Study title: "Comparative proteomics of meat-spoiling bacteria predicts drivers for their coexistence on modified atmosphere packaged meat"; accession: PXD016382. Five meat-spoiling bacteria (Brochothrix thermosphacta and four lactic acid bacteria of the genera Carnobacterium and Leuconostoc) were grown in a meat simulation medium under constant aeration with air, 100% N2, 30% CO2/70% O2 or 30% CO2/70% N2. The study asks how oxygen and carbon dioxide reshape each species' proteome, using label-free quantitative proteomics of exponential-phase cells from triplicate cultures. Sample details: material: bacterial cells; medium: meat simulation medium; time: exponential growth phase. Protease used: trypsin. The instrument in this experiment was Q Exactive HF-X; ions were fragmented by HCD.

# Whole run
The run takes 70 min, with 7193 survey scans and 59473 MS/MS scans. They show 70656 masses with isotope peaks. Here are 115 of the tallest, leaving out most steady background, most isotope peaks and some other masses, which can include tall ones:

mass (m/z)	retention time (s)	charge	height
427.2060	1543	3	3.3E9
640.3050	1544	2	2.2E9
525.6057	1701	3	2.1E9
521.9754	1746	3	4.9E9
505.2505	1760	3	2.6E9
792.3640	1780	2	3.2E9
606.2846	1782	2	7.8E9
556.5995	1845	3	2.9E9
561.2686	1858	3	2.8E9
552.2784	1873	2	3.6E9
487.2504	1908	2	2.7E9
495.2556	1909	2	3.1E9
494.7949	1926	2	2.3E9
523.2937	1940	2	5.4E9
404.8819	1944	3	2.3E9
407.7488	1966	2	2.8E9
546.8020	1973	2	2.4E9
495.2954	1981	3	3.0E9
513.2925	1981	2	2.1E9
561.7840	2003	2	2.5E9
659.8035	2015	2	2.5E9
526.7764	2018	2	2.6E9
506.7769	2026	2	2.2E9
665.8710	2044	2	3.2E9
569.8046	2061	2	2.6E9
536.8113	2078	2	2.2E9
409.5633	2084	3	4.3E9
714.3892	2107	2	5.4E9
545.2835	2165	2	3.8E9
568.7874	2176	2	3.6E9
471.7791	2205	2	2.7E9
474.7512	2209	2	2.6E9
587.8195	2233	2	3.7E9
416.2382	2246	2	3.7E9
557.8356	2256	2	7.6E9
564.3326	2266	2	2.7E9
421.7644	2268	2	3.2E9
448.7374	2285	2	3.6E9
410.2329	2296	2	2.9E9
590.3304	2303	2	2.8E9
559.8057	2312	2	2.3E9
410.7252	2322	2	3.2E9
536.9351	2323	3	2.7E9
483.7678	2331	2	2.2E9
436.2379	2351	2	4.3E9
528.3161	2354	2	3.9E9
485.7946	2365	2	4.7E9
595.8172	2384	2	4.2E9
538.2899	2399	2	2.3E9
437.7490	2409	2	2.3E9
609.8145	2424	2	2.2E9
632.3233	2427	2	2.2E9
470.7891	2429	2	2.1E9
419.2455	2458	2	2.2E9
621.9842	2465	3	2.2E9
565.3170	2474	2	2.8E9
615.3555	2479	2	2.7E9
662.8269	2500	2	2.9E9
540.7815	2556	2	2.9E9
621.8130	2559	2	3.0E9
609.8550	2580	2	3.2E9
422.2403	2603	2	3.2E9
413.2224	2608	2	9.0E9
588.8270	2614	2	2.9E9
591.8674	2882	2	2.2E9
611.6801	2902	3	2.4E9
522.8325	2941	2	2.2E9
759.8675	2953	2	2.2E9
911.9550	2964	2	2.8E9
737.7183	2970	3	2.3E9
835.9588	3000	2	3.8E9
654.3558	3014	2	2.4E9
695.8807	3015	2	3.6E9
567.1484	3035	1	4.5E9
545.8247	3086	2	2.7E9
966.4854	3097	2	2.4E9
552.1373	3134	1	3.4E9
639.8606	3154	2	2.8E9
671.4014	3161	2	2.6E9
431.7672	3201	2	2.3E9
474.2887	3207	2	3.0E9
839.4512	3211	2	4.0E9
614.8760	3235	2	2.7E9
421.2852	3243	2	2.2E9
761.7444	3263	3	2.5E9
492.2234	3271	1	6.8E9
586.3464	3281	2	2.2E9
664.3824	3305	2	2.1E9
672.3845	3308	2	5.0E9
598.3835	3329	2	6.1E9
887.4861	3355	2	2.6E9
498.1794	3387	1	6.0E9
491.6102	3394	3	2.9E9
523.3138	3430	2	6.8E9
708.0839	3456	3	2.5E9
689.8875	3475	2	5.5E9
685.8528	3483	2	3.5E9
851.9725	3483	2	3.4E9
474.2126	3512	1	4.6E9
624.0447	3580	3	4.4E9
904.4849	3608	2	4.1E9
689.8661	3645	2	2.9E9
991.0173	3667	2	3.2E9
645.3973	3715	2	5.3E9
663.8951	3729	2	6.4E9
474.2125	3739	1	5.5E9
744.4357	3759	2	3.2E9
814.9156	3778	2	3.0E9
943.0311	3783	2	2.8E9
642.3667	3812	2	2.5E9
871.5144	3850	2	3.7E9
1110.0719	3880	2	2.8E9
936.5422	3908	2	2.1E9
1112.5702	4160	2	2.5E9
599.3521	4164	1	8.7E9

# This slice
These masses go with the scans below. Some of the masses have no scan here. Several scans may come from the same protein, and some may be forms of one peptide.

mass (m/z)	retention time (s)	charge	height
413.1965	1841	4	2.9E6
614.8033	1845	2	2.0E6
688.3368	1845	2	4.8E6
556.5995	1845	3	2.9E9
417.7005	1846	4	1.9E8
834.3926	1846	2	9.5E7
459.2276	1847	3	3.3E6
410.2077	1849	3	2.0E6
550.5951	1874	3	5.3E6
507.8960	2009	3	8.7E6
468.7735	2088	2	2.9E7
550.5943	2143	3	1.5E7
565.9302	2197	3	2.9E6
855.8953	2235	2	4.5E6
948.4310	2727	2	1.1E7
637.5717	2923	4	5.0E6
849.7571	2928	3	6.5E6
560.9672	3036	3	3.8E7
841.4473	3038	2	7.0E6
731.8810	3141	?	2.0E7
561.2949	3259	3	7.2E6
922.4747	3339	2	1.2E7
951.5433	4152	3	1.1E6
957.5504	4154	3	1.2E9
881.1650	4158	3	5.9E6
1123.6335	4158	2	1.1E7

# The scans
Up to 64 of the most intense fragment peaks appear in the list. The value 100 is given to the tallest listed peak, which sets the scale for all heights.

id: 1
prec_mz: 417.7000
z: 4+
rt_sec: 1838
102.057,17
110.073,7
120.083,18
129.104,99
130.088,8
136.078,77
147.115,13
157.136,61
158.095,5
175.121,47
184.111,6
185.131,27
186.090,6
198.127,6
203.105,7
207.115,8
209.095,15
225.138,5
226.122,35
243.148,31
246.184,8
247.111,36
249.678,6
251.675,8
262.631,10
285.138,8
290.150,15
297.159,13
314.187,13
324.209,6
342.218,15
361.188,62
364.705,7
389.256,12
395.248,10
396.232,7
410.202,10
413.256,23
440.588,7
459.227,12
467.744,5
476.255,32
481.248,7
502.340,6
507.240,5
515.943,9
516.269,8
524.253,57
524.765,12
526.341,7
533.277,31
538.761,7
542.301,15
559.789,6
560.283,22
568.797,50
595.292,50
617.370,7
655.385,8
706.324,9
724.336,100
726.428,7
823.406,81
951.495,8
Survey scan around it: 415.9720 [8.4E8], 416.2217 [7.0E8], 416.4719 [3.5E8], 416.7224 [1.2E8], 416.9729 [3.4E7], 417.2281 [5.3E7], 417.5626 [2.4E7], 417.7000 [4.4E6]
Potential peptides:
- EYFHETDEDINKK - very high, 99%
Source protein: Triosephosphate isomerase (tpiA, A0A2R7ZY68)
Fragment matches: 129.104 y1-18, 136.078 imm. Y, 120.083 imm. F, 102.057 a1, 147.115 y1, 389.256 y3, 459.227 y11(3+), 410.202 y10(3+), 130.088 y1-17, 251.675 y4(2+), 617.370 y5, 110.073 imm. H, 364.705 y6-18(2+), 502.340 y4
Looks chimeric with: LANKVEAYADR [z=3] - 175.121 y1, 185.131 b2, 290.150 y2, 361.188 y3, 524.253 y4, 526.341 b5, 595.292 y5, 655.385 b6, 724.336 y6, 726.428 b7, 823.406 y7

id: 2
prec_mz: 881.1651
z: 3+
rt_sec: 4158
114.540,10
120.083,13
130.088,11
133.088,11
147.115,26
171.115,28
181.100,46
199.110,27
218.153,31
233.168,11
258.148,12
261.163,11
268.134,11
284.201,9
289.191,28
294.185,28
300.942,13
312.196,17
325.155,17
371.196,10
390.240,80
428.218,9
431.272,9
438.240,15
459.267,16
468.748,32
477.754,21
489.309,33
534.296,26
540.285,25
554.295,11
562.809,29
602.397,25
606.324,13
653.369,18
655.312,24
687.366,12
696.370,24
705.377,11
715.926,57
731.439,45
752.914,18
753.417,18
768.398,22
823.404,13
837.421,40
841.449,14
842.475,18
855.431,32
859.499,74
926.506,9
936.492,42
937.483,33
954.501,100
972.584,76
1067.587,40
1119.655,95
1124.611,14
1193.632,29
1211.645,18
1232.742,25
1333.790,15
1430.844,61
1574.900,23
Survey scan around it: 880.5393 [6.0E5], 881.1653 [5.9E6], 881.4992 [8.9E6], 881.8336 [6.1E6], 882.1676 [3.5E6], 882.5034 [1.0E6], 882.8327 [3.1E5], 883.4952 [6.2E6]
Potential peptides:
- IPANSAVDSVIGSPTLFLQELVTAAK - moderate, 75%
- PIANSAVDSVIGSPTLFLQELVTAAK - very low, 25%
Source protein: Triosephosphate isomerase (tpiA, A0A2R7ZY68), if the peptide is right
Fragment matches, assuming the first: 954.501 b10, 1119.655 y10, 390.240 y4, 972.584 y9, 859.499 y8, 1430.844 y13, 715.926 y13(2+), 181.100 int(PT-18), 731.439 y7, 936.492 b10-18, 1067.587 b11, 837.421 b9-18, 489.309 y5, 937.483 b10-17, 855.431 b9, 218.153 y2, 1193.632 b13-18, 294.185 int(PTL-18), 289.191 y3, 171.115 int(AV), 199.110 int(PT), 147.115 y1, 1232.742 y11, 602.397 y6, 540.285 int(PANSAV), 1574.900 y15, 768.398 b8, 842.475 y8-17, 653.369 b7, 1211.645 b13, 312.196 int(PTL), 459.267 int(PTLF), 1333.790 y12, 1124.611 b12, 120.083 imm. F, 258.148 int(SAV), 554.295 b6, 233.168 int(LF-28), 261.163 int(LF), 130.088 y1-17, 371.196 int(LQE), 926.506 a10

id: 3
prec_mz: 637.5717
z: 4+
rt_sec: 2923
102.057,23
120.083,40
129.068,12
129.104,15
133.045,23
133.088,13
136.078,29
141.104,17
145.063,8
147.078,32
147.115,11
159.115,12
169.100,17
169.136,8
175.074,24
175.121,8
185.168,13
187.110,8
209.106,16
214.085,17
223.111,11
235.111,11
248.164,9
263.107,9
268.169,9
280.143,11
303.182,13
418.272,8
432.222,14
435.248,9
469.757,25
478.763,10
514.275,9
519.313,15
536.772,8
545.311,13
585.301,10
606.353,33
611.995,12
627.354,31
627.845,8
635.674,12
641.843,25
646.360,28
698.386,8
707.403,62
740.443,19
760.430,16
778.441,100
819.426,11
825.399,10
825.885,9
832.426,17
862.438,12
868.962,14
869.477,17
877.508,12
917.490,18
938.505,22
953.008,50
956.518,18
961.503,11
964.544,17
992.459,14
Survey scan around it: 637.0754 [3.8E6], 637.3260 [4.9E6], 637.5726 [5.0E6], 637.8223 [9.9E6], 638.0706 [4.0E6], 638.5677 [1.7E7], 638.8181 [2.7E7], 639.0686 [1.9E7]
Potential peptides:
- AHAIFKN[+0.9840]GMTPIIC[+57.0215]C[+57.0215]GETLEQR - high, 90%
Source protein: Triosephosphate isomerase (tpiA, A0A2R7ZY68)
Fragment matches: 120.083 imm. F, 646.360 y5, 641.843 b12(2+), 133.045 imm. C(cam), 102.057 imm. E, 832.426 y7, 209.106 b2, 992.459 y8, 432.222 y3, 303.182 y2, 545.311 y4, 280.143 b3, 585.301 b11(2+), 175.121 y1, 698.386 b13(2+), 536.772 b10(2+)

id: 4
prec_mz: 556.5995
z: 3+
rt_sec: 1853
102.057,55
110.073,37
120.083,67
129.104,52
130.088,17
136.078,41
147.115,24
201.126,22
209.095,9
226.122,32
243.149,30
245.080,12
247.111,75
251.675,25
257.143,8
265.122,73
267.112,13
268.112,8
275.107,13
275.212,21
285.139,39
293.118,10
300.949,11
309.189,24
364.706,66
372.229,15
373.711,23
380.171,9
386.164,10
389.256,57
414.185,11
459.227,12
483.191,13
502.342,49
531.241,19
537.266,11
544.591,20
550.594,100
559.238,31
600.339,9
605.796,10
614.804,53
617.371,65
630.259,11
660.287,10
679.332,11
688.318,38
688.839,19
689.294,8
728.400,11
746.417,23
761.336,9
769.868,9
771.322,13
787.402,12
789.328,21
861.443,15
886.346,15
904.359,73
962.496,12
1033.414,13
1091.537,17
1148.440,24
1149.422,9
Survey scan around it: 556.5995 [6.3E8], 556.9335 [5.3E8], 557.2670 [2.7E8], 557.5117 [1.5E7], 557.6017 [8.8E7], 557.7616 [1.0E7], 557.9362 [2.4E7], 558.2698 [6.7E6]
The same neutral mass as scan 1, in a different charge state and at about the same time. Recurring here: that scan's y1, y3, y4, y4(2+), y5 and y11(3+).
Potential peptides:
- EYFHETDEDINKK - very high, 99%
Source protein: Triosephosphate isomerase (tpiA, A0A2R7ZY68)
Fragment matches: 550.594 precursor-18(3+), 904.359 b7-18, 265.122 a2, 120.083 imm. F, 364.706 y6-18(2+), 617.371 y5, 389.256 y3, 102.057 a1, 614.804 y10(2+), 129.104 y1-18, 502.342 y4, 136.078 imm. Y, 285.139 int(FH), 110.073 imm. H, 559.238 b4-18, 243.149 int(NK), 251.675 y4(2+), 147.115 y1, 1148.440 b9-18, 309.189 y5(2+), 746.417 y6, 373.711 y6(2+), 275.212 y2, 789.328 b6-18, 1091.537 y9, 130.088 y1-17, 372.229 y3-17, 861.443 y7, 267.112 int(HE), 275.107 b2-18, 483.191 int(HETD), 1033.414 b8-18, 962.496 y8, 245.080 int(DE), 459.227 y11(3+), 728.400 y6-18, 679.332 y11-18(2+), 414.185 int(FHE), 537.266 y9-18(2+), 605.796 y10-18(2+), 293.118 b2, 761.336 b12(2+), 600.339 y5-17, 769.868 y12(2+), 257.143 int(FH-28)

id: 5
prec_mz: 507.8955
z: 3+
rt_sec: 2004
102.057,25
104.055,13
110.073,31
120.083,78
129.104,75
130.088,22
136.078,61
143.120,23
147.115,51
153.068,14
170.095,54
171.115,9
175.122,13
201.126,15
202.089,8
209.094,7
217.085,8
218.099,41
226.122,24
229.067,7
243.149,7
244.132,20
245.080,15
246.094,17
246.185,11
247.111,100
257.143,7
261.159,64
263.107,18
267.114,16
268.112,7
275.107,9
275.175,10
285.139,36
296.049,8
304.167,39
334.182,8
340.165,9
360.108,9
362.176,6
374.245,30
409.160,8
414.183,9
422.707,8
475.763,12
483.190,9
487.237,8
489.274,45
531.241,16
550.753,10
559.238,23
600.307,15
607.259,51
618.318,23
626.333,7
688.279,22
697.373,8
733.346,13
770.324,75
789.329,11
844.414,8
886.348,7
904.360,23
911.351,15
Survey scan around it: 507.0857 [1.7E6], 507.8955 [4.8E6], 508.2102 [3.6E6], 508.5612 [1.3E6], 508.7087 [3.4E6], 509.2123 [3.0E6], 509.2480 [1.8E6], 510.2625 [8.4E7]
Potential peptides:
- [-18.0106]-EYFHETDEDINK - moderate, 70%
Source protein: Triosephosphate isomerase (tpiA, A0A2R7ZY68), if the peptide is right
Fragment matches: 247.111 a2, 120.083 imm. F, 129.104 y1-18, 261.159 y2, 136.078 imm. Y, 147.115 y1, 489.274 y4, 285.139 int(FH), 110.073 imm. H, 374.245 y3, 102.057 imm. E, 559.238 b4, 618.318 y5, 904.360 b7, 130.088 y1-17, 688.279 b5, 244.132 y2-17, 531.241 a4, 267.114 int(HE), 245.080 int(DE), 600.307 y5-18, 733.346 y6, 789.329 b6, 550.753 y9(2+), 275.107 b2, 360.108 int(DED), 414.183 int(FHE), 483.190 int(HETD), 217.085 int(TD), 257.143 int(FH-28), 886.348 b7-18, 243.149 y2-18

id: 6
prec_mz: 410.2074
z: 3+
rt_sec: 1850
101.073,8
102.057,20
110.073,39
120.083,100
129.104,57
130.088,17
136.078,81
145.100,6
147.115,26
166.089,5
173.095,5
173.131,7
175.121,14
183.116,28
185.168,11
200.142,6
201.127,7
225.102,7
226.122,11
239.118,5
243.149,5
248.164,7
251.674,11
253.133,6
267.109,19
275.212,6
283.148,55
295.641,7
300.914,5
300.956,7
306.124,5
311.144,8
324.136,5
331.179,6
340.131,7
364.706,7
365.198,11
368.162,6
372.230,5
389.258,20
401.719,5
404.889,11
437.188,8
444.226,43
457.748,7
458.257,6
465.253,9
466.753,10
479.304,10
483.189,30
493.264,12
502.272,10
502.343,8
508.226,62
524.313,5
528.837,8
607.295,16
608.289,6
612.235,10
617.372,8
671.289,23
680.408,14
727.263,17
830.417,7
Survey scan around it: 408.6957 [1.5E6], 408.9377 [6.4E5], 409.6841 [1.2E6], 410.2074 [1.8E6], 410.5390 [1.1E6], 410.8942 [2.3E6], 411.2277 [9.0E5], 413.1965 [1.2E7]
Compared with scan 1, this peptide measures about 439.17 Da lighter. Recurring here: scan 1's y1, y3, y4, y4(2+) and y5.
Potential peptides:
- HETDEDINKK - high, 90%
Source protein: Triosephosphate isomerase (tpiA, A0A2R7ZY68)
Fragment matches: 129.104 y1-18, 110.073 imm. H, 483.189 b4, 147.115 y1, 389.258 y3, 102.057 imm. E, 267.109 b2, 727.263 b6, 130.088 y1-17, 251.674 y4(2+), 365.198 y6-17(2+), 612.235 b5, 502.343 y4, 617.372 y5, 364.706 y6-18(2+), 275.212 y2, 368.162 b3, 372.230 y3-17, 239.118 a2

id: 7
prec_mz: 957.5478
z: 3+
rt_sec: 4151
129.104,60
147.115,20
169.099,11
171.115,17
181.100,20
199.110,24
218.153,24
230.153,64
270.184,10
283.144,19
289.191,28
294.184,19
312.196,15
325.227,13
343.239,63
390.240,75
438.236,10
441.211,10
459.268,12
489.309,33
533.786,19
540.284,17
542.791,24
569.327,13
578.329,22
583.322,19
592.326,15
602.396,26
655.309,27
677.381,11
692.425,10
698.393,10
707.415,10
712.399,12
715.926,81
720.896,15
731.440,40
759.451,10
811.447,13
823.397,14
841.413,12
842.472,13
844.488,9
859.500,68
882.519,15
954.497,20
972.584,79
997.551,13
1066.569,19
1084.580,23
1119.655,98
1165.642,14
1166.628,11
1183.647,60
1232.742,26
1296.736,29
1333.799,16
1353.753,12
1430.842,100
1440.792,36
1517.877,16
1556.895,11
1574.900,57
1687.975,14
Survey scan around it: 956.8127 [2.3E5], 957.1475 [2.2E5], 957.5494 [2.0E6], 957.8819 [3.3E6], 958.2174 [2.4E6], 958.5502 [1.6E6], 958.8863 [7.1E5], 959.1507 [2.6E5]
Potential peptides:
- TKIPANSAVDSVIGSPTLFLQELVTAAK - very high, 99%
Source protein: Triosephosphate isomerase (tpiA, A0A2R7ZY68)
Fragment matches: 1430.842 y13, 1119.655 y10, 715.926 y13(2+), 972.584 y9, 390.240 y4, 859.500 y8, 230.153 b2, 343.239 b3, 1183.647 b12, 129.104 y1-18, 1574.900 y15, 731.440 y7, 1440.792 b15, 489.309 y5, 1296.736 b13, 289.191 y3, 602.396 y6, 1232.742 y11, 218.153 y2, 542.791 b11(2+), 199.110 int(PT), 1084.580 b11, 147.115 y1, 181.100 int(PT-18), 583.322 b12-18(2+), 533.786 b11-18(2+), 294.184 int(PTL-18), 283.144 int(PAN), 1066.569 b11-18, 171.115 int(AV), 540.284 int(PANSAV), 1517.877 y14, 1333.799 y12, 882.519 b9, 592.326 b12(2+), 312.196 int(PTL), 720.896 b15(2+), 1165.642 b12-18, 1687.975 y16, 325.227 b3-18, 997.551 b10, 842.472 y8-17, 1353.753 b14, 459.268 int(PTLF), 677.381 b14(2+), 169.099 int(PA), 1556.895 y15-18, 1166.628 b12-17, 707.415 y13-17(2+), 441.211 int(PANSA), 270.184 int(VIG), 844.488 y16(2+)

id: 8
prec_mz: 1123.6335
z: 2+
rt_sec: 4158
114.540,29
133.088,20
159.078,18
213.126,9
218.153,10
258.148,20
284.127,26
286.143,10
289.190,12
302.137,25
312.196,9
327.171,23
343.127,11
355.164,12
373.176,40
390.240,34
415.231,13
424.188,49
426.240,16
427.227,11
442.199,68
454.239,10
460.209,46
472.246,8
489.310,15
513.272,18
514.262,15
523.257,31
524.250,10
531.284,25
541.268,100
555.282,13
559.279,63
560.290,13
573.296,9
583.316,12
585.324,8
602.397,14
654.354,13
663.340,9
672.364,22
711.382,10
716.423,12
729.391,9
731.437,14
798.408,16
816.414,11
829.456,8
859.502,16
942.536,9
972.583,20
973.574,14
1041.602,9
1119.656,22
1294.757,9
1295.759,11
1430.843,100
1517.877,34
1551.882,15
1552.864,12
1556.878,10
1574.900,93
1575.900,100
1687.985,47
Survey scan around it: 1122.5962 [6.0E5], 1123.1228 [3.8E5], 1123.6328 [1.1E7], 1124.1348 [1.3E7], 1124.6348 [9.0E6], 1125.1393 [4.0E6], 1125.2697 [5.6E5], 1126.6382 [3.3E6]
Compared with scan 7, the neutral mass is about 624.37 Da lighter. Recurring here: that scan's y7, y8, y9, y10, y13, y14, y15 and y16. Shifted by that mass: scan 7's b9 to 258.148 (b3 here), b10 to 373.176 (b4 here), b11 to 460.209 (b5 here), b12 to 559.279 (b6 here), b13 to 672.364 (b7 here).
Potential peptides:
- SAVDSVIGSPTLFLQELVTAAK - very high, 99%
Source protein: Triosephosphate isomerase (tpiA, A0A2R7ZY68)
Fragment matches: 541.268 b6-18, 1575.900 y15 M+1, 1430.843 y13, 1574.900 y15, 442.199 b5-18, 559.279 b6, 1687.985 y16, 460.209 b5, 373.176 b4, 1517.877 y14, 390.240 y4, 284.127 int(VDS-18), 531.284 a6, 302.137 int(VDS), 1119.656 y10, 672.364 b7, 258.148 b3, 972.583 y9, 159.078 b2, 798.408 b9-18, 859.502 y8, 489.310 y5, 602.397 y6, 731.437 y7, 654.354 b7-18, 355.164 b4-18, 289.190 y3, 816.414 b9, 286.143 int(AVD), 711.382 b8-18, 218.153 y2, 1556.878 y15-18, 729.391 b8, 312.196 int(PTL)

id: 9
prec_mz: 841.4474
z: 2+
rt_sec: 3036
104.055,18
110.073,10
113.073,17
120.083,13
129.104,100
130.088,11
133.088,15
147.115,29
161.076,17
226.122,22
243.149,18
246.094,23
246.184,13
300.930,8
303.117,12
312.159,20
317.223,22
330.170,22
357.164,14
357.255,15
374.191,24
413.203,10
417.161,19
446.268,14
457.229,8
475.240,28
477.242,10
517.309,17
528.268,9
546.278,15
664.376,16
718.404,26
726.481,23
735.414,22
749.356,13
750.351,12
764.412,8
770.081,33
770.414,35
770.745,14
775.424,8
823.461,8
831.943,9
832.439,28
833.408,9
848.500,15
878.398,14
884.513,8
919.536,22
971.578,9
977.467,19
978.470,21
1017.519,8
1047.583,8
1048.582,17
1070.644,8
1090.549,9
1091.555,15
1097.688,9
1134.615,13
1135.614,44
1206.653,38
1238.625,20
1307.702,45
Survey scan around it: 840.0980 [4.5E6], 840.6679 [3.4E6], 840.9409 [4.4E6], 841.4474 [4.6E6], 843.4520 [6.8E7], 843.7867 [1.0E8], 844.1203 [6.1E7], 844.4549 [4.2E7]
Potential peptides:
- MNKTASEALAFAEAVK selected as M+1 - very high, 99%
Source protein: Triosephosphate isomerase (tpiA, A0A2R7ZY68)
Fragment matches: 129.104 y1-18, 1307.702 y13, 1135.614 y11, 1206.653 y12, 147.115 y1, 475.240 b4, 832.439 precursor-17(2+), 718.404 y14(2+), 374.191 b3, 246.094 b2, 317.223 y3, 735.414 y7, 919.536 y9, 243.149 int(NK), 104.055 imm. M, 517.309 y5, 1048.582 y10, 664.376 y6, 546.278 b5, 848.500 y8, 357.164 b3-17, 446.268 y4, 246.184 y2, 120.083 imm. F, 130.088 y1-17, 831.943 precursor-18(2+), 528.268 b5-18, 457.229 b4-18, 1017.519 b10, 775.424 y15(2+)

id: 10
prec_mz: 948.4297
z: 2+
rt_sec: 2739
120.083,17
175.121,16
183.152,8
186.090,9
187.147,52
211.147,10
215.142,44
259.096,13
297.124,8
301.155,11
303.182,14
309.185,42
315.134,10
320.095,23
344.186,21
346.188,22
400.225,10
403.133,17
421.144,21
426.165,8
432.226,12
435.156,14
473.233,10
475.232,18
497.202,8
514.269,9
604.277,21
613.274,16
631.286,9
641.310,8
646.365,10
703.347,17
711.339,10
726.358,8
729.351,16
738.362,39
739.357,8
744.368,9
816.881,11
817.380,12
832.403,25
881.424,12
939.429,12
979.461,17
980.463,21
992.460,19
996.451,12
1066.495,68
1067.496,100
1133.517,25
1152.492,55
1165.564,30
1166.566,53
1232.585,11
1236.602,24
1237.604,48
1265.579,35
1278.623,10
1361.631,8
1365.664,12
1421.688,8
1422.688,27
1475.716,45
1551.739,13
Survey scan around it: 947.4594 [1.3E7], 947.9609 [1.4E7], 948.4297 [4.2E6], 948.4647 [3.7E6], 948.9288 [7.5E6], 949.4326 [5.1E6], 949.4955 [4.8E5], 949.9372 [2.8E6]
Relative to scan 3, this peptide measures about 651.41 Da lighter. Recurring here: that scan's y1, y2, y3, y5 and y8.
Potential peptides:
- N[+0.9840]GM[+15.9949]TPIIC[+57.0215]C[+57.0215]GETLEQR - very high, 98%
Source protein: Triosephosphate isomerase (tpiA, A0A2R7ZY68)
Fragment matches: 1152.492 y9, 1475.716 y12, 738.362 y12(2+), 1265.579 y10, 320.095 b3, 421.144 b4, 344.186 int(ETL), 992.460 y8, 403.133 b4-18, 613.274 b6-18, 729.351 y12-18(2+), 175.121 y1, 303.182 y2, 939.429 precursor-18(2+), 432.226 y3, 473.233 int(ETLE), 646.365 y5, 631.286 b6, 744.368 b7, 726.358 b7-18, 1361.631 y11-17

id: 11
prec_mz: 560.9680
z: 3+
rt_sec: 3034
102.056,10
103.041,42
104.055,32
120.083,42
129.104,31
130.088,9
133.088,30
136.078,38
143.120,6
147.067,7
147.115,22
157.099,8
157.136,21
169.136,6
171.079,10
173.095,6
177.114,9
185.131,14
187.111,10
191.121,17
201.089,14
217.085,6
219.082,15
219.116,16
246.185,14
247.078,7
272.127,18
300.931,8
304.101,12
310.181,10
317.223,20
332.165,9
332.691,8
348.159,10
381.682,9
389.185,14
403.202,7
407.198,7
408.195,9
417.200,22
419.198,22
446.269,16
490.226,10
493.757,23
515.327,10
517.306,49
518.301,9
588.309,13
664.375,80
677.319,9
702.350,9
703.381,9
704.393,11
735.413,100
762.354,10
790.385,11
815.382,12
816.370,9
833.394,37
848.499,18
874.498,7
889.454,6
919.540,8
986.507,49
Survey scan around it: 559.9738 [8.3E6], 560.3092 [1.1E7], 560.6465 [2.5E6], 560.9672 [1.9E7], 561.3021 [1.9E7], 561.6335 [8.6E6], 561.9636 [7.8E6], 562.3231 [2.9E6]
Potential peptides:
- MNKTASEALAFAEAVK - high, 95%
Source protein: Triosephosphate isomerase (tpiA, A0A2R7ZY68)
Fragment matches: 735.413 y7, 664.375 y6, 517.306 y5, 120.083 imm. F, 833.394 b8, 104.055 imm. M, 129.104 y1-18, 417.200 b8(2+), 419.198 int(AFAE), 147.115 y1, 157.136 int(AL-28), 317.223 y3, 848.499 y8, 272.127 int(AEA), 191.121 int(AF-28), 446.269 y4, 219.116 int(AF), 246.185 y2, 201.089 int(EA), 185.131 int(AL), 815.382 b8-18, 102.056 imm. E, 348.159 int(FAE), 762.354 b7, 130.088 y1-17, 408.195 b8-18(2+), 816.370 b8-17, 381.682 b7(2+), 332.691 y6(2+), 919.540 y9, 217.085 int(SE), 173.095 int(TA)

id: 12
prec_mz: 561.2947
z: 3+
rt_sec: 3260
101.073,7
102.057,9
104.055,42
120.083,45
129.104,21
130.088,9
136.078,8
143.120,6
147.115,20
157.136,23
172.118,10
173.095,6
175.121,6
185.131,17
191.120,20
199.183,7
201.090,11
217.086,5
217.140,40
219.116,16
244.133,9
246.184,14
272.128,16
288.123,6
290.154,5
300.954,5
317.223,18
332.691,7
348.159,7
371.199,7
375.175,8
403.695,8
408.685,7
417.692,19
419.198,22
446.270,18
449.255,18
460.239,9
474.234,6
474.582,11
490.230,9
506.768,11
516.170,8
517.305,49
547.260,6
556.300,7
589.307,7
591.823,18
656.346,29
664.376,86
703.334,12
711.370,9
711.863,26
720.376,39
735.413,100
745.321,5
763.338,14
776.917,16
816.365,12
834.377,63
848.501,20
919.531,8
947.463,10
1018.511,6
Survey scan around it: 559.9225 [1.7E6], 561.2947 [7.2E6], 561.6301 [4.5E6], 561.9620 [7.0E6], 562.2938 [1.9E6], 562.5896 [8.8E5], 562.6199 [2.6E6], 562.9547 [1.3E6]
Relative to scan 11, the neutral mass is about 0.98 Da heavier. Shared peaks include scan 11's y3, y4, y5, y6, y6(2+), y7, y8 and y9. Shifted by that mass, divided by the ion's charge: that scan's b7 to 763.338, b8 to 834.377, b8(2+) to 417.692.
Potential peptides:
- MN[+0.9840]KTASEALAFAEAVK - very high, 98%
Source protein: Triosephosphate isomerase (tpiA, A0A2R7ZY68)
Fragment matches: 735.413 y7, 664.376 y6, 834.377 b8, 517.305 y5, 120.083 imm. F, 104.055 imm. M, 157.136 int(AL-28), 419.198 int(AFAE), 129.104 y1-18, 191.120 int(AF-28), 147.115 y1, 848.501 y8, 417.692 b8(2+), 317.223 y3, 446.270 y4, 185.131 int(AL), 219.116 int(AF), 272.128 int(AEA), 763.338 b7, 246.184 y2, 816.365 b8-18, 201.090 int(EA), 947.463 b9, 244.133 int(N[+0.9840]K), 102.057 imm. E, 130.088 y1-17, 375.175 b3, 919.531 y9, 348.159 int(FAE), 332.691 y6(2+), 408.685 b8-18(2+), 371.199 int(AEAV), 547.260 b5, 173.095 int(TA), 474.234 b9(2+), 288.123 int(ASE), 1018.511 b10, 217.086 int(SE), 290.154 int(AFA)

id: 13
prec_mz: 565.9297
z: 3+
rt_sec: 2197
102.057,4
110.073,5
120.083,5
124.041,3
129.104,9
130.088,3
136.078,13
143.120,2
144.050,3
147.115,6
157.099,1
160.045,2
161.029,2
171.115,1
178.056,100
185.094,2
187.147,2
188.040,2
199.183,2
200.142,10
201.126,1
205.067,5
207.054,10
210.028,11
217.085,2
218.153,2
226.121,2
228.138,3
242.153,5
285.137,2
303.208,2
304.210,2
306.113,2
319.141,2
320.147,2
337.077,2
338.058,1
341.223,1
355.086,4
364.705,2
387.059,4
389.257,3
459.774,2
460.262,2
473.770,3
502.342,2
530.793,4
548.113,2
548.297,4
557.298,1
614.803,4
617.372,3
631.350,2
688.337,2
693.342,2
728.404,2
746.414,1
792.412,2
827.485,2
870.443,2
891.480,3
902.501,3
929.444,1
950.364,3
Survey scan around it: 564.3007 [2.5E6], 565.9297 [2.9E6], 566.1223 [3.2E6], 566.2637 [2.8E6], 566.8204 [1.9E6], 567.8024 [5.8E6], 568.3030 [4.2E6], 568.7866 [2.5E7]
Relative to scan 4, this peptide measures about 27.99 Da heavier. The peaks in common include that scan's y1, y3, y4, y5, y6 and y10(2+).
Potential peptides:
- [+27.9949]-EYFHETDEDINKK - moderate, 65%
Source protein: Triosephosphate isomerase (tpiA, A0A2R7ZY68), if the peptide is right
Fragment matches: 136.078 imm. Y, 129.104 y1-18, 147.115 y1, 110.073 imm. H, 120.083 imm. F, 614.803 y10(2+), 102.057 imm. E, 617.372 y5, 130.088 y1-17, 950.364 b7, 389.257 y3, 364.705 y6-18(2+), 688.337 y11(2+), 502.342 y4, 728.404 y6-18, 746.414 y6

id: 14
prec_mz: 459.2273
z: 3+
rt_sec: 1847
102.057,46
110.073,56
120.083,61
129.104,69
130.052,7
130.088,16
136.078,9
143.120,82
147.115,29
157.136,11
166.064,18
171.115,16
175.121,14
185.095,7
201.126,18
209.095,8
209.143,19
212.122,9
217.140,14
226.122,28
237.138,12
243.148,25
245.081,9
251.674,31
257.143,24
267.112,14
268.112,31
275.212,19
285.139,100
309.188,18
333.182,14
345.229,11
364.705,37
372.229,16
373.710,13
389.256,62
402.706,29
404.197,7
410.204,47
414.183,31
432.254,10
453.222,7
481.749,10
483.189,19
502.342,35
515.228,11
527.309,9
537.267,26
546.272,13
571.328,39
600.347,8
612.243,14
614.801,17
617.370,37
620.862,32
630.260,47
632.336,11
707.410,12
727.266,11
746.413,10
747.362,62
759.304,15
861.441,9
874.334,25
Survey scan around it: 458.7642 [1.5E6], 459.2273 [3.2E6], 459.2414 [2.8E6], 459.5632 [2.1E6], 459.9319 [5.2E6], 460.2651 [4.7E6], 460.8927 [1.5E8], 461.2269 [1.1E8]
Relative to scan 6, this peptide measures about 147.06 Da heavier. The two peak together, so the shorter may have broken off the longer in the ion source. Recurring here: that scan's y1, y2, y3, y4, y4(2+) and y5. Shifted by that mass: that scan's b3 to 515.228 (b4 here), b4 to 630.260 (b5 here), b5 to 759.304 (b6 here), b6 to 874.334 (b7 here).
Potential peptides:
- FHETDEDINKK - very high, 99%
Source protein: Triosephosphate isomerase (tpiA, A0A2R7ZY68)
Fragment matches: 285.139 b2, 129.104 y1-18, 389.256 y3, 120.083 imm. F, 110.073 imm. H, 630.260 b5, 410.204 y10(3+), 102.057 imm. E, 364.705 y6-18(2+), 617.370 y5, 502.342 y4, 251.674 y4(2+), 414.183 b3, 147.115 y1, 537.267 y9-18(2+), 874.334 b7, 243.148 int(NK), 257.143 a2, 483.189 int(HETD), 275.212 y2, 309.188 y5(2+), 614.801 y10(2+), 130.088 y1-17, 372.229 y3-17, 759.304 b6, 612.243 b5-18, 267.112 int(HE), 373.710 y6(2+), 546.272 y9(2+), 515.228 b4, 746.413 y6, 481.749 y8(2+), 245.081 int(DE), 861.441 y7, 600.347 y5-17, 453.222 precursor-18(3+)

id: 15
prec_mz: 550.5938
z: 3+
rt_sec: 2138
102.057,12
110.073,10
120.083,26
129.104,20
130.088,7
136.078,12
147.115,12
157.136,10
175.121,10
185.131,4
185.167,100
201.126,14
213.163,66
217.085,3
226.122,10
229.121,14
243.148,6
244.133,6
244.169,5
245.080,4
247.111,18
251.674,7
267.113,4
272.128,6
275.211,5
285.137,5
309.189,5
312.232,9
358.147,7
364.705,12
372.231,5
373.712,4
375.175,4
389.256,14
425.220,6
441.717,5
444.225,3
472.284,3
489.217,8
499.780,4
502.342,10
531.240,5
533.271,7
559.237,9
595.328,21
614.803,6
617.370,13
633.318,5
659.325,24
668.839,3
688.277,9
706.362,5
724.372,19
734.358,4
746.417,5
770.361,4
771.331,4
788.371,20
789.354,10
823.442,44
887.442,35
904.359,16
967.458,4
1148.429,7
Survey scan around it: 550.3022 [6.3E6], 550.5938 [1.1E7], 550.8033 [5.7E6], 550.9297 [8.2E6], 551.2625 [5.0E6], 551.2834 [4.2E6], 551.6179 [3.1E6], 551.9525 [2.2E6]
Against scan 1, the neutral mass is about 18.01 Da lighter. Recurring here: scan 1's y1, y3, y4, y4(2+) and y5.
Potential peptides:
- E[-18.0106]YFHETDEDINKK - moderate, 75%
- EYFHE[-18.0106]TDEDINKK - very low, 5%
Source protein: Triosephosphate isomerase (tpiA, A0A2R7ZY68), if the peptide is right
Fragment matches, assuming the first: 120.083 imm. F, 129.104 y1-18, 247.111 a2, 904.359 b7, 389.256 y3, 617.370 y5, 364.705 y6-18(2+), 147.115 y1, 102.057 imm. E, 136.078 imm. Y, 110.073 imm. H, 502.342 y4, 688.277 b5, 559.237 b4, 1148.429 b9, 251.674 y4(2+), 130.088 y1-17, 614.803 y10(2+), 531.240 a4, 372.231 y3-17, 275.211 y2, 309.189 y5(2+), 746.417 y6, 373.712 y6(2+)

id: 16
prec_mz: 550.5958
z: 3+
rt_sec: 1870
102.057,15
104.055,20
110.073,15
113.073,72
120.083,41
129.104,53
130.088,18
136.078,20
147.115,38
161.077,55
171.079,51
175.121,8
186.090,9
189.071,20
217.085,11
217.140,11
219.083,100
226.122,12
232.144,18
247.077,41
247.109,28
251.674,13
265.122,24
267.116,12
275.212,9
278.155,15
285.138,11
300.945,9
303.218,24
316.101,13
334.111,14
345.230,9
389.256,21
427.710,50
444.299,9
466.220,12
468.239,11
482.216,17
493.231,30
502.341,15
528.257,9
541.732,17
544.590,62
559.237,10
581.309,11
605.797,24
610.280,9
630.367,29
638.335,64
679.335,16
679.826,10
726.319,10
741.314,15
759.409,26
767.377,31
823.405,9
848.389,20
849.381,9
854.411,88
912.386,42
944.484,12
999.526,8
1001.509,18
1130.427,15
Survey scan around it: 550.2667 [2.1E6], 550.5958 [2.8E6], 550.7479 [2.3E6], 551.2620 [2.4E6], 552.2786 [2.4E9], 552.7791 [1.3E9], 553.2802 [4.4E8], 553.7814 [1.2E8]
Potential peptides:
- EYFHETDED[-18.0106]INKK - very low, 25%
- EYFHETD[-18.0106]EDINKK - very low, 25%
- EYFHET[-18.0106]DEDINKK - very low, 25%
- EYFHETDE[-18.0106]DINKK - very low, 10%
Source protein: Triosephosphate isomerase (tpiA, A0A2R7ZY68)
Fragment matches, assuming the first: 544.590 precursor-18(3+), 129.104 y1-18, 120.083 imm. F, 147.115 y1, 265.122 a2, 605.797 y10(2+), 389.256 y3, 136.078 imm. Y, 130.088 y1-17, 679.335 y11(2+), 110.073 imm. H, 1130.427 b9-18, 502.341 y4, 102.057 a1, 251.674 y4(2+), 944.484 y8, 559.237 b4-18, 275.212 y2, 528.257 y9-18(2+)

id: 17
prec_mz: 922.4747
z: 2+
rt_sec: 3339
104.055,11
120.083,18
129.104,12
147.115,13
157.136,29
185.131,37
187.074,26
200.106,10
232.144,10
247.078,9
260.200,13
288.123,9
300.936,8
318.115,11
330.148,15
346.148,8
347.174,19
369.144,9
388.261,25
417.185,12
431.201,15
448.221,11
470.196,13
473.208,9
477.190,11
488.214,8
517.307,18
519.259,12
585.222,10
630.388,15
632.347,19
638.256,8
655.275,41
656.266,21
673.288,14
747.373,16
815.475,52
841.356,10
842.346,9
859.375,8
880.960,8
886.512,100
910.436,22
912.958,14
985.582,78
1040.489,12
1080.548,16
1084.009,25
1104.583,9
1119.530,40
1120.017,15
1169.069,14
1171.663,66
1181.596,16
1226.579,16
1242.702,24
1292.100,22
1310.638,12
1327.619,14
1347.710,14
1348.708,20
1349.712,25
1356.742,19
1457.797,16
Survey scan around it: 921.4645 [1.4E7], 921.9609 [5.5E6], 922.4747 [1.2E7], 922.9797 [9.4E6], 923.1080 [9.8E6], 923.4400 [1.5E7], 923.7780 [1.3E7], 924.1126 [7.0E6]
Potential peptides:
- EAGETNAWVAGQIEGALK - very high, 99%
Source protein: Triosephosphate isomerase (tpiA, A0A2R7ZY68)
Fragment matches: 886.512 y9, 985.582 y10, 1171.663 y11, 815.475 y8, 655.275 b7-18, 187.074 int(GE), 388.261 y4, 1242.702 y12, 656.266 b7-17, 1356.742 y13, 517.307 y5, 1457.797 y14, 630.388 y6, 673.288 b7, 147.115 y1, 260.200 y2, 470.196 b5-18, 129.104 y1-18, 585.222 b6-17, 841.356 b8-18, 369.144 b4-18, 842.346 b8-17, 288.123 int(GET), 859.375 b8
Looks chimeric with: IAMDVASSEFYDKETGLYDLASEGR [z=3] - 185.131 b2, 232.144 y2, 431.201 b4, 448.221 y4, 519.259 y5, 632.347 y6, 747.373 y7, 910.436 y8, 1080.548 y10, 1181.596 y11, 1310.638 y12

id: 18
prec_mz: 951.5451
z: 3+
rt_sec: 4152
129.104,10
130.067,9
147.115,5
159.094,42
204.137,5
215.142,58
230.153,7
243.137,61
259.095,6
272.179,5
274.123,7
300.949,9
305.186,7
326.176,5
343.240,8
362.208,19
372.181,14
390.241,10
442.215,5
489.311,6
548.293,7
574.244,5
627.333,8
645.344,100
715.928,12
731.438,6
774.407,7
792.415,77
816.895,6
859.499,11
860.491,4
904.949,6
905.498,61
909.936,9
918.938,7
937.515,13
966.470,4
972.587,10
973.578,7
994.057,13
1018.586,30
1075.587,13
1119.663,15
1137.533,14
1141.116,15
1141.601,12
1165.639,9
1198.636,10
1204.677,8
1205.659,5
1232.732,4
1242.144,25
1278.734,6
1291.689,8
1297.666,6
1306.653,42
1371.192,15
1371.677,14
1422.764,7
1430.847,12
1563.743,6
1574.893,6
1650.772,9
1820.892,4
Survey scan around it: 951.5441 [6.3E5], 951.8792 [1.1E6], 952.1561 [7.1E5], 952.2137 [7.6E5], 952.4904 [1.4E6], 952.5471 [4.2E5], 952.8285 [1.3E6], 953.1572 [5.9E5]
Potential peptides:
- TKIPANSAVD[-18.0106]SVIGSPTLFLQELVTAAK - very low, 15%
- TKIPANS[-18.0106]AVDSVIGSPTLFLQELVTAAK - very low, 10%
- TKIPANSAVDS[-18.0106]VIGSPTLFLQELVTAAK - very low, 10%
Source protein: Triosephosphate isomerase (tpiA, A0A2R7ZY68), if the peptide is right
Fragment matches, assuming the first: 1119.663 y10, 1430.847 y13, 715.928 y13(2+), 859.499 y8, 972.587 y9, 390.241 y4, 129.104 y1-18, 1165.639 b12, 343.240 b3, 230.153 b2, 1422.764 b15, 1278.734 b13, 489.311 y5, 731.438 y7, 1574.893 y15, 147.115 y1, 1232.732 y11

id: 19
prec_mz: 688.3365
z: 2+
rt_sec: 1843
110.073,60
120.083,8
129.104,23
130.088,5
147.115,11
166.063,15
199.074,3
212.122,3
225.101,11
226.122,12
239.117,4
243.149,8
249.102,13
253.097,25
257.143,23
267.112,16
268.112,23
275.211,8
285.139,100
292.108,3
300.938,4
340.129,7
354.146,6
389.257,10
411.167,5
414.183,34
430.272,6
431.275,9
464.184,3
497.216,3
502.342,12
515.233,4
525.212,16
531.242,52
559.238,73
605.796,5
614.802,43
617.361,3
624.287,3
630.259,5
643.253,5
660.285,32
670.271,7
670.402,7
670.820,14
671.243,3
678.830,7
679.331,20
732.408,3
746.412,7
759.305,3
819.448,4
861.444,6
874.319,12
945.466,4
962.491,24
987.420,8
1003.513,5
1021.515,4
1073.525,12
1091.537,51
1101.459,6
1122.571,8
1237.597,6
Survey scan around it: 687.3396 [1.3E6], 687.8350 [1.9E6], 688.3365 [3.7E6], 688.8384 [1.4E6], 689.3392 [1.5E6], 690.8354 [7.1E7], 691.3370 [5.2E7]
The same neutral mass as scan 14, at another charge and at about the same time. Recurring here: that scan's b6, y1, y2, y3, y4, y6, y7 and y10(2+).
Potential peptides:
- FHETDEDINKK - very high, 99%
Source protein: Triosephosphate isomerase (tpiA, A0A2R7ZY68)
Fragment matches: 285.139 b2, 110.073 imm. H, 1091.537 y9, 614.802 y10(2+), 414.183 b3, 962.491 y8, 257.143 a2, 129.104 y1-18, 679.331 precursor-18(2+), 267.112 int(HE), 249.102 int(HE-18), 502.342 y4, 1073.525 y9-18, 147.115 y1, 389.257 y3, 987.420 b8, 275.211 y2, 120.083 imm. F, 243.149 int(NK), 746.412 y6, 861.444 y7, 1101.459 b9, 630.259 b5, 130.088 y1-17, 605.796 y10-18(2+), 239.117 int(HE-28), 515.233 b4, 945.466 y8-17, 497.216 b4-18, 759.305 b6

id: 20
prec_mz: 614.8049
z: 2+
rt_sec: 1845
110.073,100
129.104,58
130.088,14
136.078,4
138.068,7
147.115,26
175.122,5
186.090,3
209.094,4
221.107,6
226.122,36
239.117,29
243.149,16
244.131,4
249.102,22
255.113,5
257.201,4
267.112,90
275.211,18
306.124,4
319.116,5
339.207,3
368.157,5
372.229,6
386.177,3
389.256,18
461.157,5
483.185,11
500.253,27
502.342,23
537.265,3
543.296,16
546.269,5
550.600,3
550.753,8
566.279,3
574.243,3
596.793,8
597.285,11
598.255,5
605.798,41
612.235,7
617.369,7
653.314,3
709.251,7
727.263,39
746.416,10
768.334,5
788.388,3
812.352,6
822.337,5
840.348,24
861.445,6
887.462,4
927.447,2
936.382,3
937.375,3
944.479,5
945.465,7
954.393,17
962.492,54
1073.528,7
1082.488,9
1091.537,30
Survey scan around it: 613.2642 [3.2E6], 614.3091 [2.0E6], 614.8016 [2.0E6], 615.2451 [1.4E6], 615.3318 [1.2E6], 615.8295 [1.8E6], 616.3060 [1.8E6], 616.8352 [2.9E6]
Same neutral mass as scan 6, at another charge and at about the same time. Shared peaks include scan 6's b4, b5, b6, y1, y2, y3, y4 and y5.
Potential peptides:
- HETDEDINKK - very high, 99%
Source protein: Triosephosphate isomerase (tpiA, A0A2R7ZY68)
Fragment matches: 110.073 imm. H, 267.112 b2, 129.104 y1-18, 962.492 y8, 605.798 precursor-18(2+), 727.263 b6, 1091.537 y9, 239.117 a2, 147.115 y1, 840.348 b7, 502.342 y4, 249.102 b2-18, 275.211 y2, 389.256 y3, 954.393 b8, 243.149 int(NK), 130.088 y1-17, 483.185 b4, 746.416 y6, 1082.488 b9, 612.235 b5, 945.465 y8-17, 1073.528 y9-18, 709.251 b6-18, 617.369 y5, 812.352 a7, 372.229 y3-17, 861.445 y7, 822.337 b7-18, 546.269 y9(2+), 944.479 y8-18, 368.157 b3, 461.157 int(TDED), 257.201 y2-18, 537.265 y9-18(2+), 937.375 b8-17, 936.382 b8-18

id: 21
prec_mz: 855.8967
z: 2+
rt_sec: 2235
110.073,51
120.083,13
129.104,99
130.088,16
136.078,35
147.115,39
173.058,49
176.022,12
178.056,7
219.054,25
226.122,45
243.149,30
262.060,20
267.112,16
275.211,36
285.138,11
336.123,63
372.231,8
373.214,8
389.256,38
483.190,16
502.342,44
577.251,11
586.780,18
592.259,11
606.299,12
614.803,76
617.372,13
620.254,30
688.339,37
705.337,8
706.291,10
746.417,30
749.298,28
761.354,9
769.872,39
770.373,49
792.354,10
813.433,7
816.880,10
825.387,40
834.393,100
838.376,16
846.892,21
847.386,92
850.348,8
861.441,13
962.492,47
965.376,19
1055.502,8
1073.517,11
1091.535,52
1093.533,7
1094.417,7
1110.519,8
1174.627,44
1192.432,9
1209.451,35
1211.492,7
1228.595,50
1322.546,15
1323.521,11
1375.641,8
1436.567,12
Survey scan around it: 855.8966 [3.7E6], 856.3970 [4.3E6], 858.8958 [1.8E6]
Against scan 4, the neutral mass is about 43.00 Da heavier. The peaks in common include scan 4's y4, y5, y6, y7, y8, y9, y10(2+) and y12(2+). Moved by the same mass: that scan's b2 to 336.123.
Potential peptides:
- [+43.0058]-EYFHETDEDINKK - high, 90%
Source protein: Triosephosphate isomerase (tpiA, A0A2R7ZY68)
Fragment matches: 129.104 y1-18, 847.386 precursor-17(2+), 614.803 y10(2+), 336.123 b2, 1091.535 y9, 110.073 imm. H, 1228.595 y10, 173.058 b1, 770.373 y12(2+) M+1, 962.492 y8, 502.342 y4, 147.115 y1, 769.872 y12(2+), 389.256 y3, 688.339 y11(2+), 275.211 y2, 136.078 imm. Y, 1209.451 b9, 746.417 y6, 243.149 int(NK), 620.254 b4, 749.298 b5, 846.892 precursor-18(2+), 965.376 b7, 130.088 y1-17, 483.190 b3, 267.112 int(HE), 1322.546 b10, 861.441 y7, 120.083 imm. F, 617.372 y5, 1436.567 b11, 592.259 a4, 285.138 int(FH), 1073.517 y9-18, 577.251 int(YFHE), 761.354 y12-17(2+), 372.231 y3-17, 850.348 b6, 1094.417 b8

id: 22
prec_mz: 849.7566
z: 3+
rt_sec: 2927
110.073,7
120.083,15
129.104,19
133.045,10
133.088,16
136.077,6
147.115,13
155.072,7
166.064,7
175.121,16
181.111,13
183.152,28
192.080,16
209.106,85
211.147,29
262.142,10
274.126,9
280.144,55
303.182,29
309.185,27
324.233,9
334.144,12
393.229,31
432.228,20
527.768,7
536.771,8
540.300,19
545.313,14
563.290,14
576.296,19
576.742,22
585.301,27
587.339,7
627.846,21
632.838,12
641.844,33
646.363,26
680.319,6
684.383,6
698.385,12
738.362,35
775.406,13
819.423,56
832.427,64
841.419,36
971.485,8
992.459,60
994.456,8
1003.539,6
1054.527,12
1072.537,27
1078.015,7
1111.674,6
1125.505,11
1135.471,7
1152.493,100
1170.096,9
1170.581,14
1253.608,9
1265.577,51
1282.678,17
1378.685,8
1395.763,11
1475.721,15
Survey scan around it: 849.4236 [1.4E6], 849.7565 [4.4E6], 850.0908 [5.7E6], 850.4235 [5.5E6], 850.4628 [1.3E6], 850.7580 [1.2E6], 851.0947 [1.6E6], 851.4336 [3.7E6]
The same neutral mass as scan 3, in a different charge state and at about the same time. Recurring here: that scan's b13(2+), y1, y2, y3, y4, y5, y7 and y8.
Potential peptides:
- AHAIFKN[+0.9840]GMTPIIC[+57.0215]C[+57.0215]GETLEQR - high, 95%
Source protein: Triosephosphate isomerase (tpiA, A0A2R7ZY68)
Fragment matches: 1152.493 y9, 209.106 b2, 832.427 y7, 992.459 y8, 280.144 b3, 1265.577 y10, 738.362 y12(2+), 641.844 b12(2+), 393.229 b4, 303.182 y2, 211.147 int(PI), 183.152 int(PI-28), 1072.537 b10, 585.301 b11(2+), 646.363 y5, 432.228 y3, 540.300 b5, 576.296 b11-18(2+), 1282.678 b12, 175.121 y1, 1475.721 y12, 120.083 imm. F, 545.313 y4, 775.406 y6, 181.111 a2, 632.838 b12-18(2+), 698.385 b13(2+), 1054.527 b10-18, 1395.763 b13, 133.045 imm. C(cam), 274.126 int(IC[+57.0215]), 324.233 int(PII), 971.485 b9, 536.771 b10(2+), 1078.015 y18(2+), 527.768 b10-18(2+), 110.073 imm. H, 1135.471 y9-17

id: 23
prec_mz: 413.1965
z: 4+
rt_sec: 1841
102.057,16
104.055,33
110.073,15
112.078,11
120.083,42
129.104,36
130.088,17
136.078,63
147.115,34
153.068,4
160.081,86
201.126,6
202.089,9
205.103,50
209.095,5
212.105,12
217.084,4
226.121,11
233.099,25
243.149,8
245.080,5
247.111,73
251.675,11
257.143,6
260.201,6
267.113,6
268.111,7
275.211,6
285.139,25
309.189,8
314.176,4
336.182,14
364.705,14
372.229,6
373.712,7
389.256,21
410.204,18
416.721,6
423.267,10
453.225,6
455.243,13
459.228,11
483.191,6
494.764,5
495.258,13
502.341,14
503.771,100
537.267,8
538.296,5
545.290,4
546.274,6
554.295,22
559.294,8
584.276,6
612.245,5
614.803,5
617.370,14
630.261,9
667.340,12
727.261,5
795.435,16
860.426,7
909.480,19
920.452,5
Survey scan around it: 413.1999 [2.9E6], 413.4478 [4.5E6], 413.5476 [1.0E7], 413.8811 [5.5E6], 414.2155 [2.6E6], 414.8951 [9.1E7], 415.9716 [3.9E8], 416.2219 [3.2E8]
Relative to scan 1, this peptide measures about 18.01 Da lighter. Shared peaks include that scan's y1, y3, y4, y4(2+), y5, y10(3+) and y11(3+).
Potential peptides:
- [-18.0106]-EYFHETDEDINKK - moderate, 70%
Source protein: Triosephosphate isomerase (tpiA, A0A2R7ZY68), if the peptide is right
Fragment matches: 247.111 a2, 136.078 imm. Y, 120.083 imm. F, 129.104 y1-18, 147.115 y1, 389.256 y3, 410.204 y10(3+), 130.088 y1-17, 102.057 imm. E, 110.073 imm. H, 617.370 y5, 364.705 y6-18(2+), 502.341 y4, 251.675 y4(2+), 459.228 y11(3+), 537.267 y9-18(2+), 309.189 y5(2+), 373.712 y6(2+), 483.191 int(HETD), 275.211 y2, 546.274 y9(2+), 372.229 y3-17, 614.803 y10(2+)

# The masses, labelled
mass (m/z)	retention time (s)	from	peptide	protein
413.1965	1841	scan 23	[-18.0106]-EYFHETDEDINKK (uncertain)	tpiA, if the peptide is right
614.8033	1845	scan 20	HETDEDINKK	tpiA
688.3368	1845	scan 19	FHETDEDINKK	tpiA
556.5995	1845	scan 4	EYFHETDEDINKK	tpiA
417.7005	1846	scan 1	EYFHETDEDINKK	tpiA
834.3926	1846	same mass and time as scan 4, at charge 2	EYFHETDEDINKK	tpiA
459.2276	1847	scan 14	FHETDEDINKK	tpiA
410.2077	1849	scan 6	HETDEDINKK	tpiA
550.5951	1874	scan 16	EYFHETDED[-18.0106]INKK (site uncertain)	tpiA
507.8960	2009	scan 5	[-18.0106]-EYFHETDEDINK (uncertain)	tpiA, if the peptide is right
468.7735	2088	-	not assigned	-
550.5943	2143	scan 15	E[-18.0106]YFHETDEDINKK (uncertain)	tpiA, if the peptide is right
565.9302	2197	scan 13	[+27.9949]-EYFHETDEDINKK (uncertain)	tpiA, if the peptide is right
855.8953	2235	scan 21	[+43.0058]-EYFHETDEDINKK	tpiA
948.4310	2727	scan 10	N[+0.9840]GM[+15.9949]TPIIC[+57.0215]C[+57.0215]GETLEQR	tpiA
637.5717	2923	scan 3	AHAIFKN[+0.9840]GMTPIIC[+57.0215]C[+57.0215]GETLEQR	tpiA
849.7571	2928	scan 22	AHAIFKN[+0.9840]GMTPIIC[+57.0215]C[+57.0215]GETLEQR	tpiA
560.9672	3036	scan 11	MNKTASEALAFAEAVK	tpiA
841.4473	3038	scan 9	MNKTASEALAFAEAVK selected as M+1	tpiA
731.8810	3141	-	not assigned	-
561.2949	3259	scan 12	MN[+0.9840]KTASEALAFAEAVK	tpiA
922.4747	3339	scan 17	EAGETNAWVAGQIEGALK	tpiA
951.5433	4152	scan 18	TKIPANSAVD[-18.0106]SVIGSPTLFLQELVTAAK (only a guess)	tpiA, if the peptide is right
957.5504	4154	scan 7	TKIPANSAVDSVIGSPTLFLQELVTAAK	tpiA
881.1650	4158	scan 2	IPANSAVDSVIGSPTLFLQELVTAAK (uncertain)	tpiA, if the peptide is right
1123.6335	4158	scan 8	SAVDSVIGSPTLFLQELVTAAK	tpiA

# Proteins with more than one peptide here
- Scans 1, 3, 4, 6, 7, 8, 9, 10, 11, 12, 14, 16, 17, 19, 20, 21 and 22: 9 peptides of Triosephosphate isomerase (tpiA, A0A2R7ZY68). These scans cover residues 12-55 and 100-152 of its 251 residues. Scans 2, 5, 13, 15, 18 and 23 may belong here too.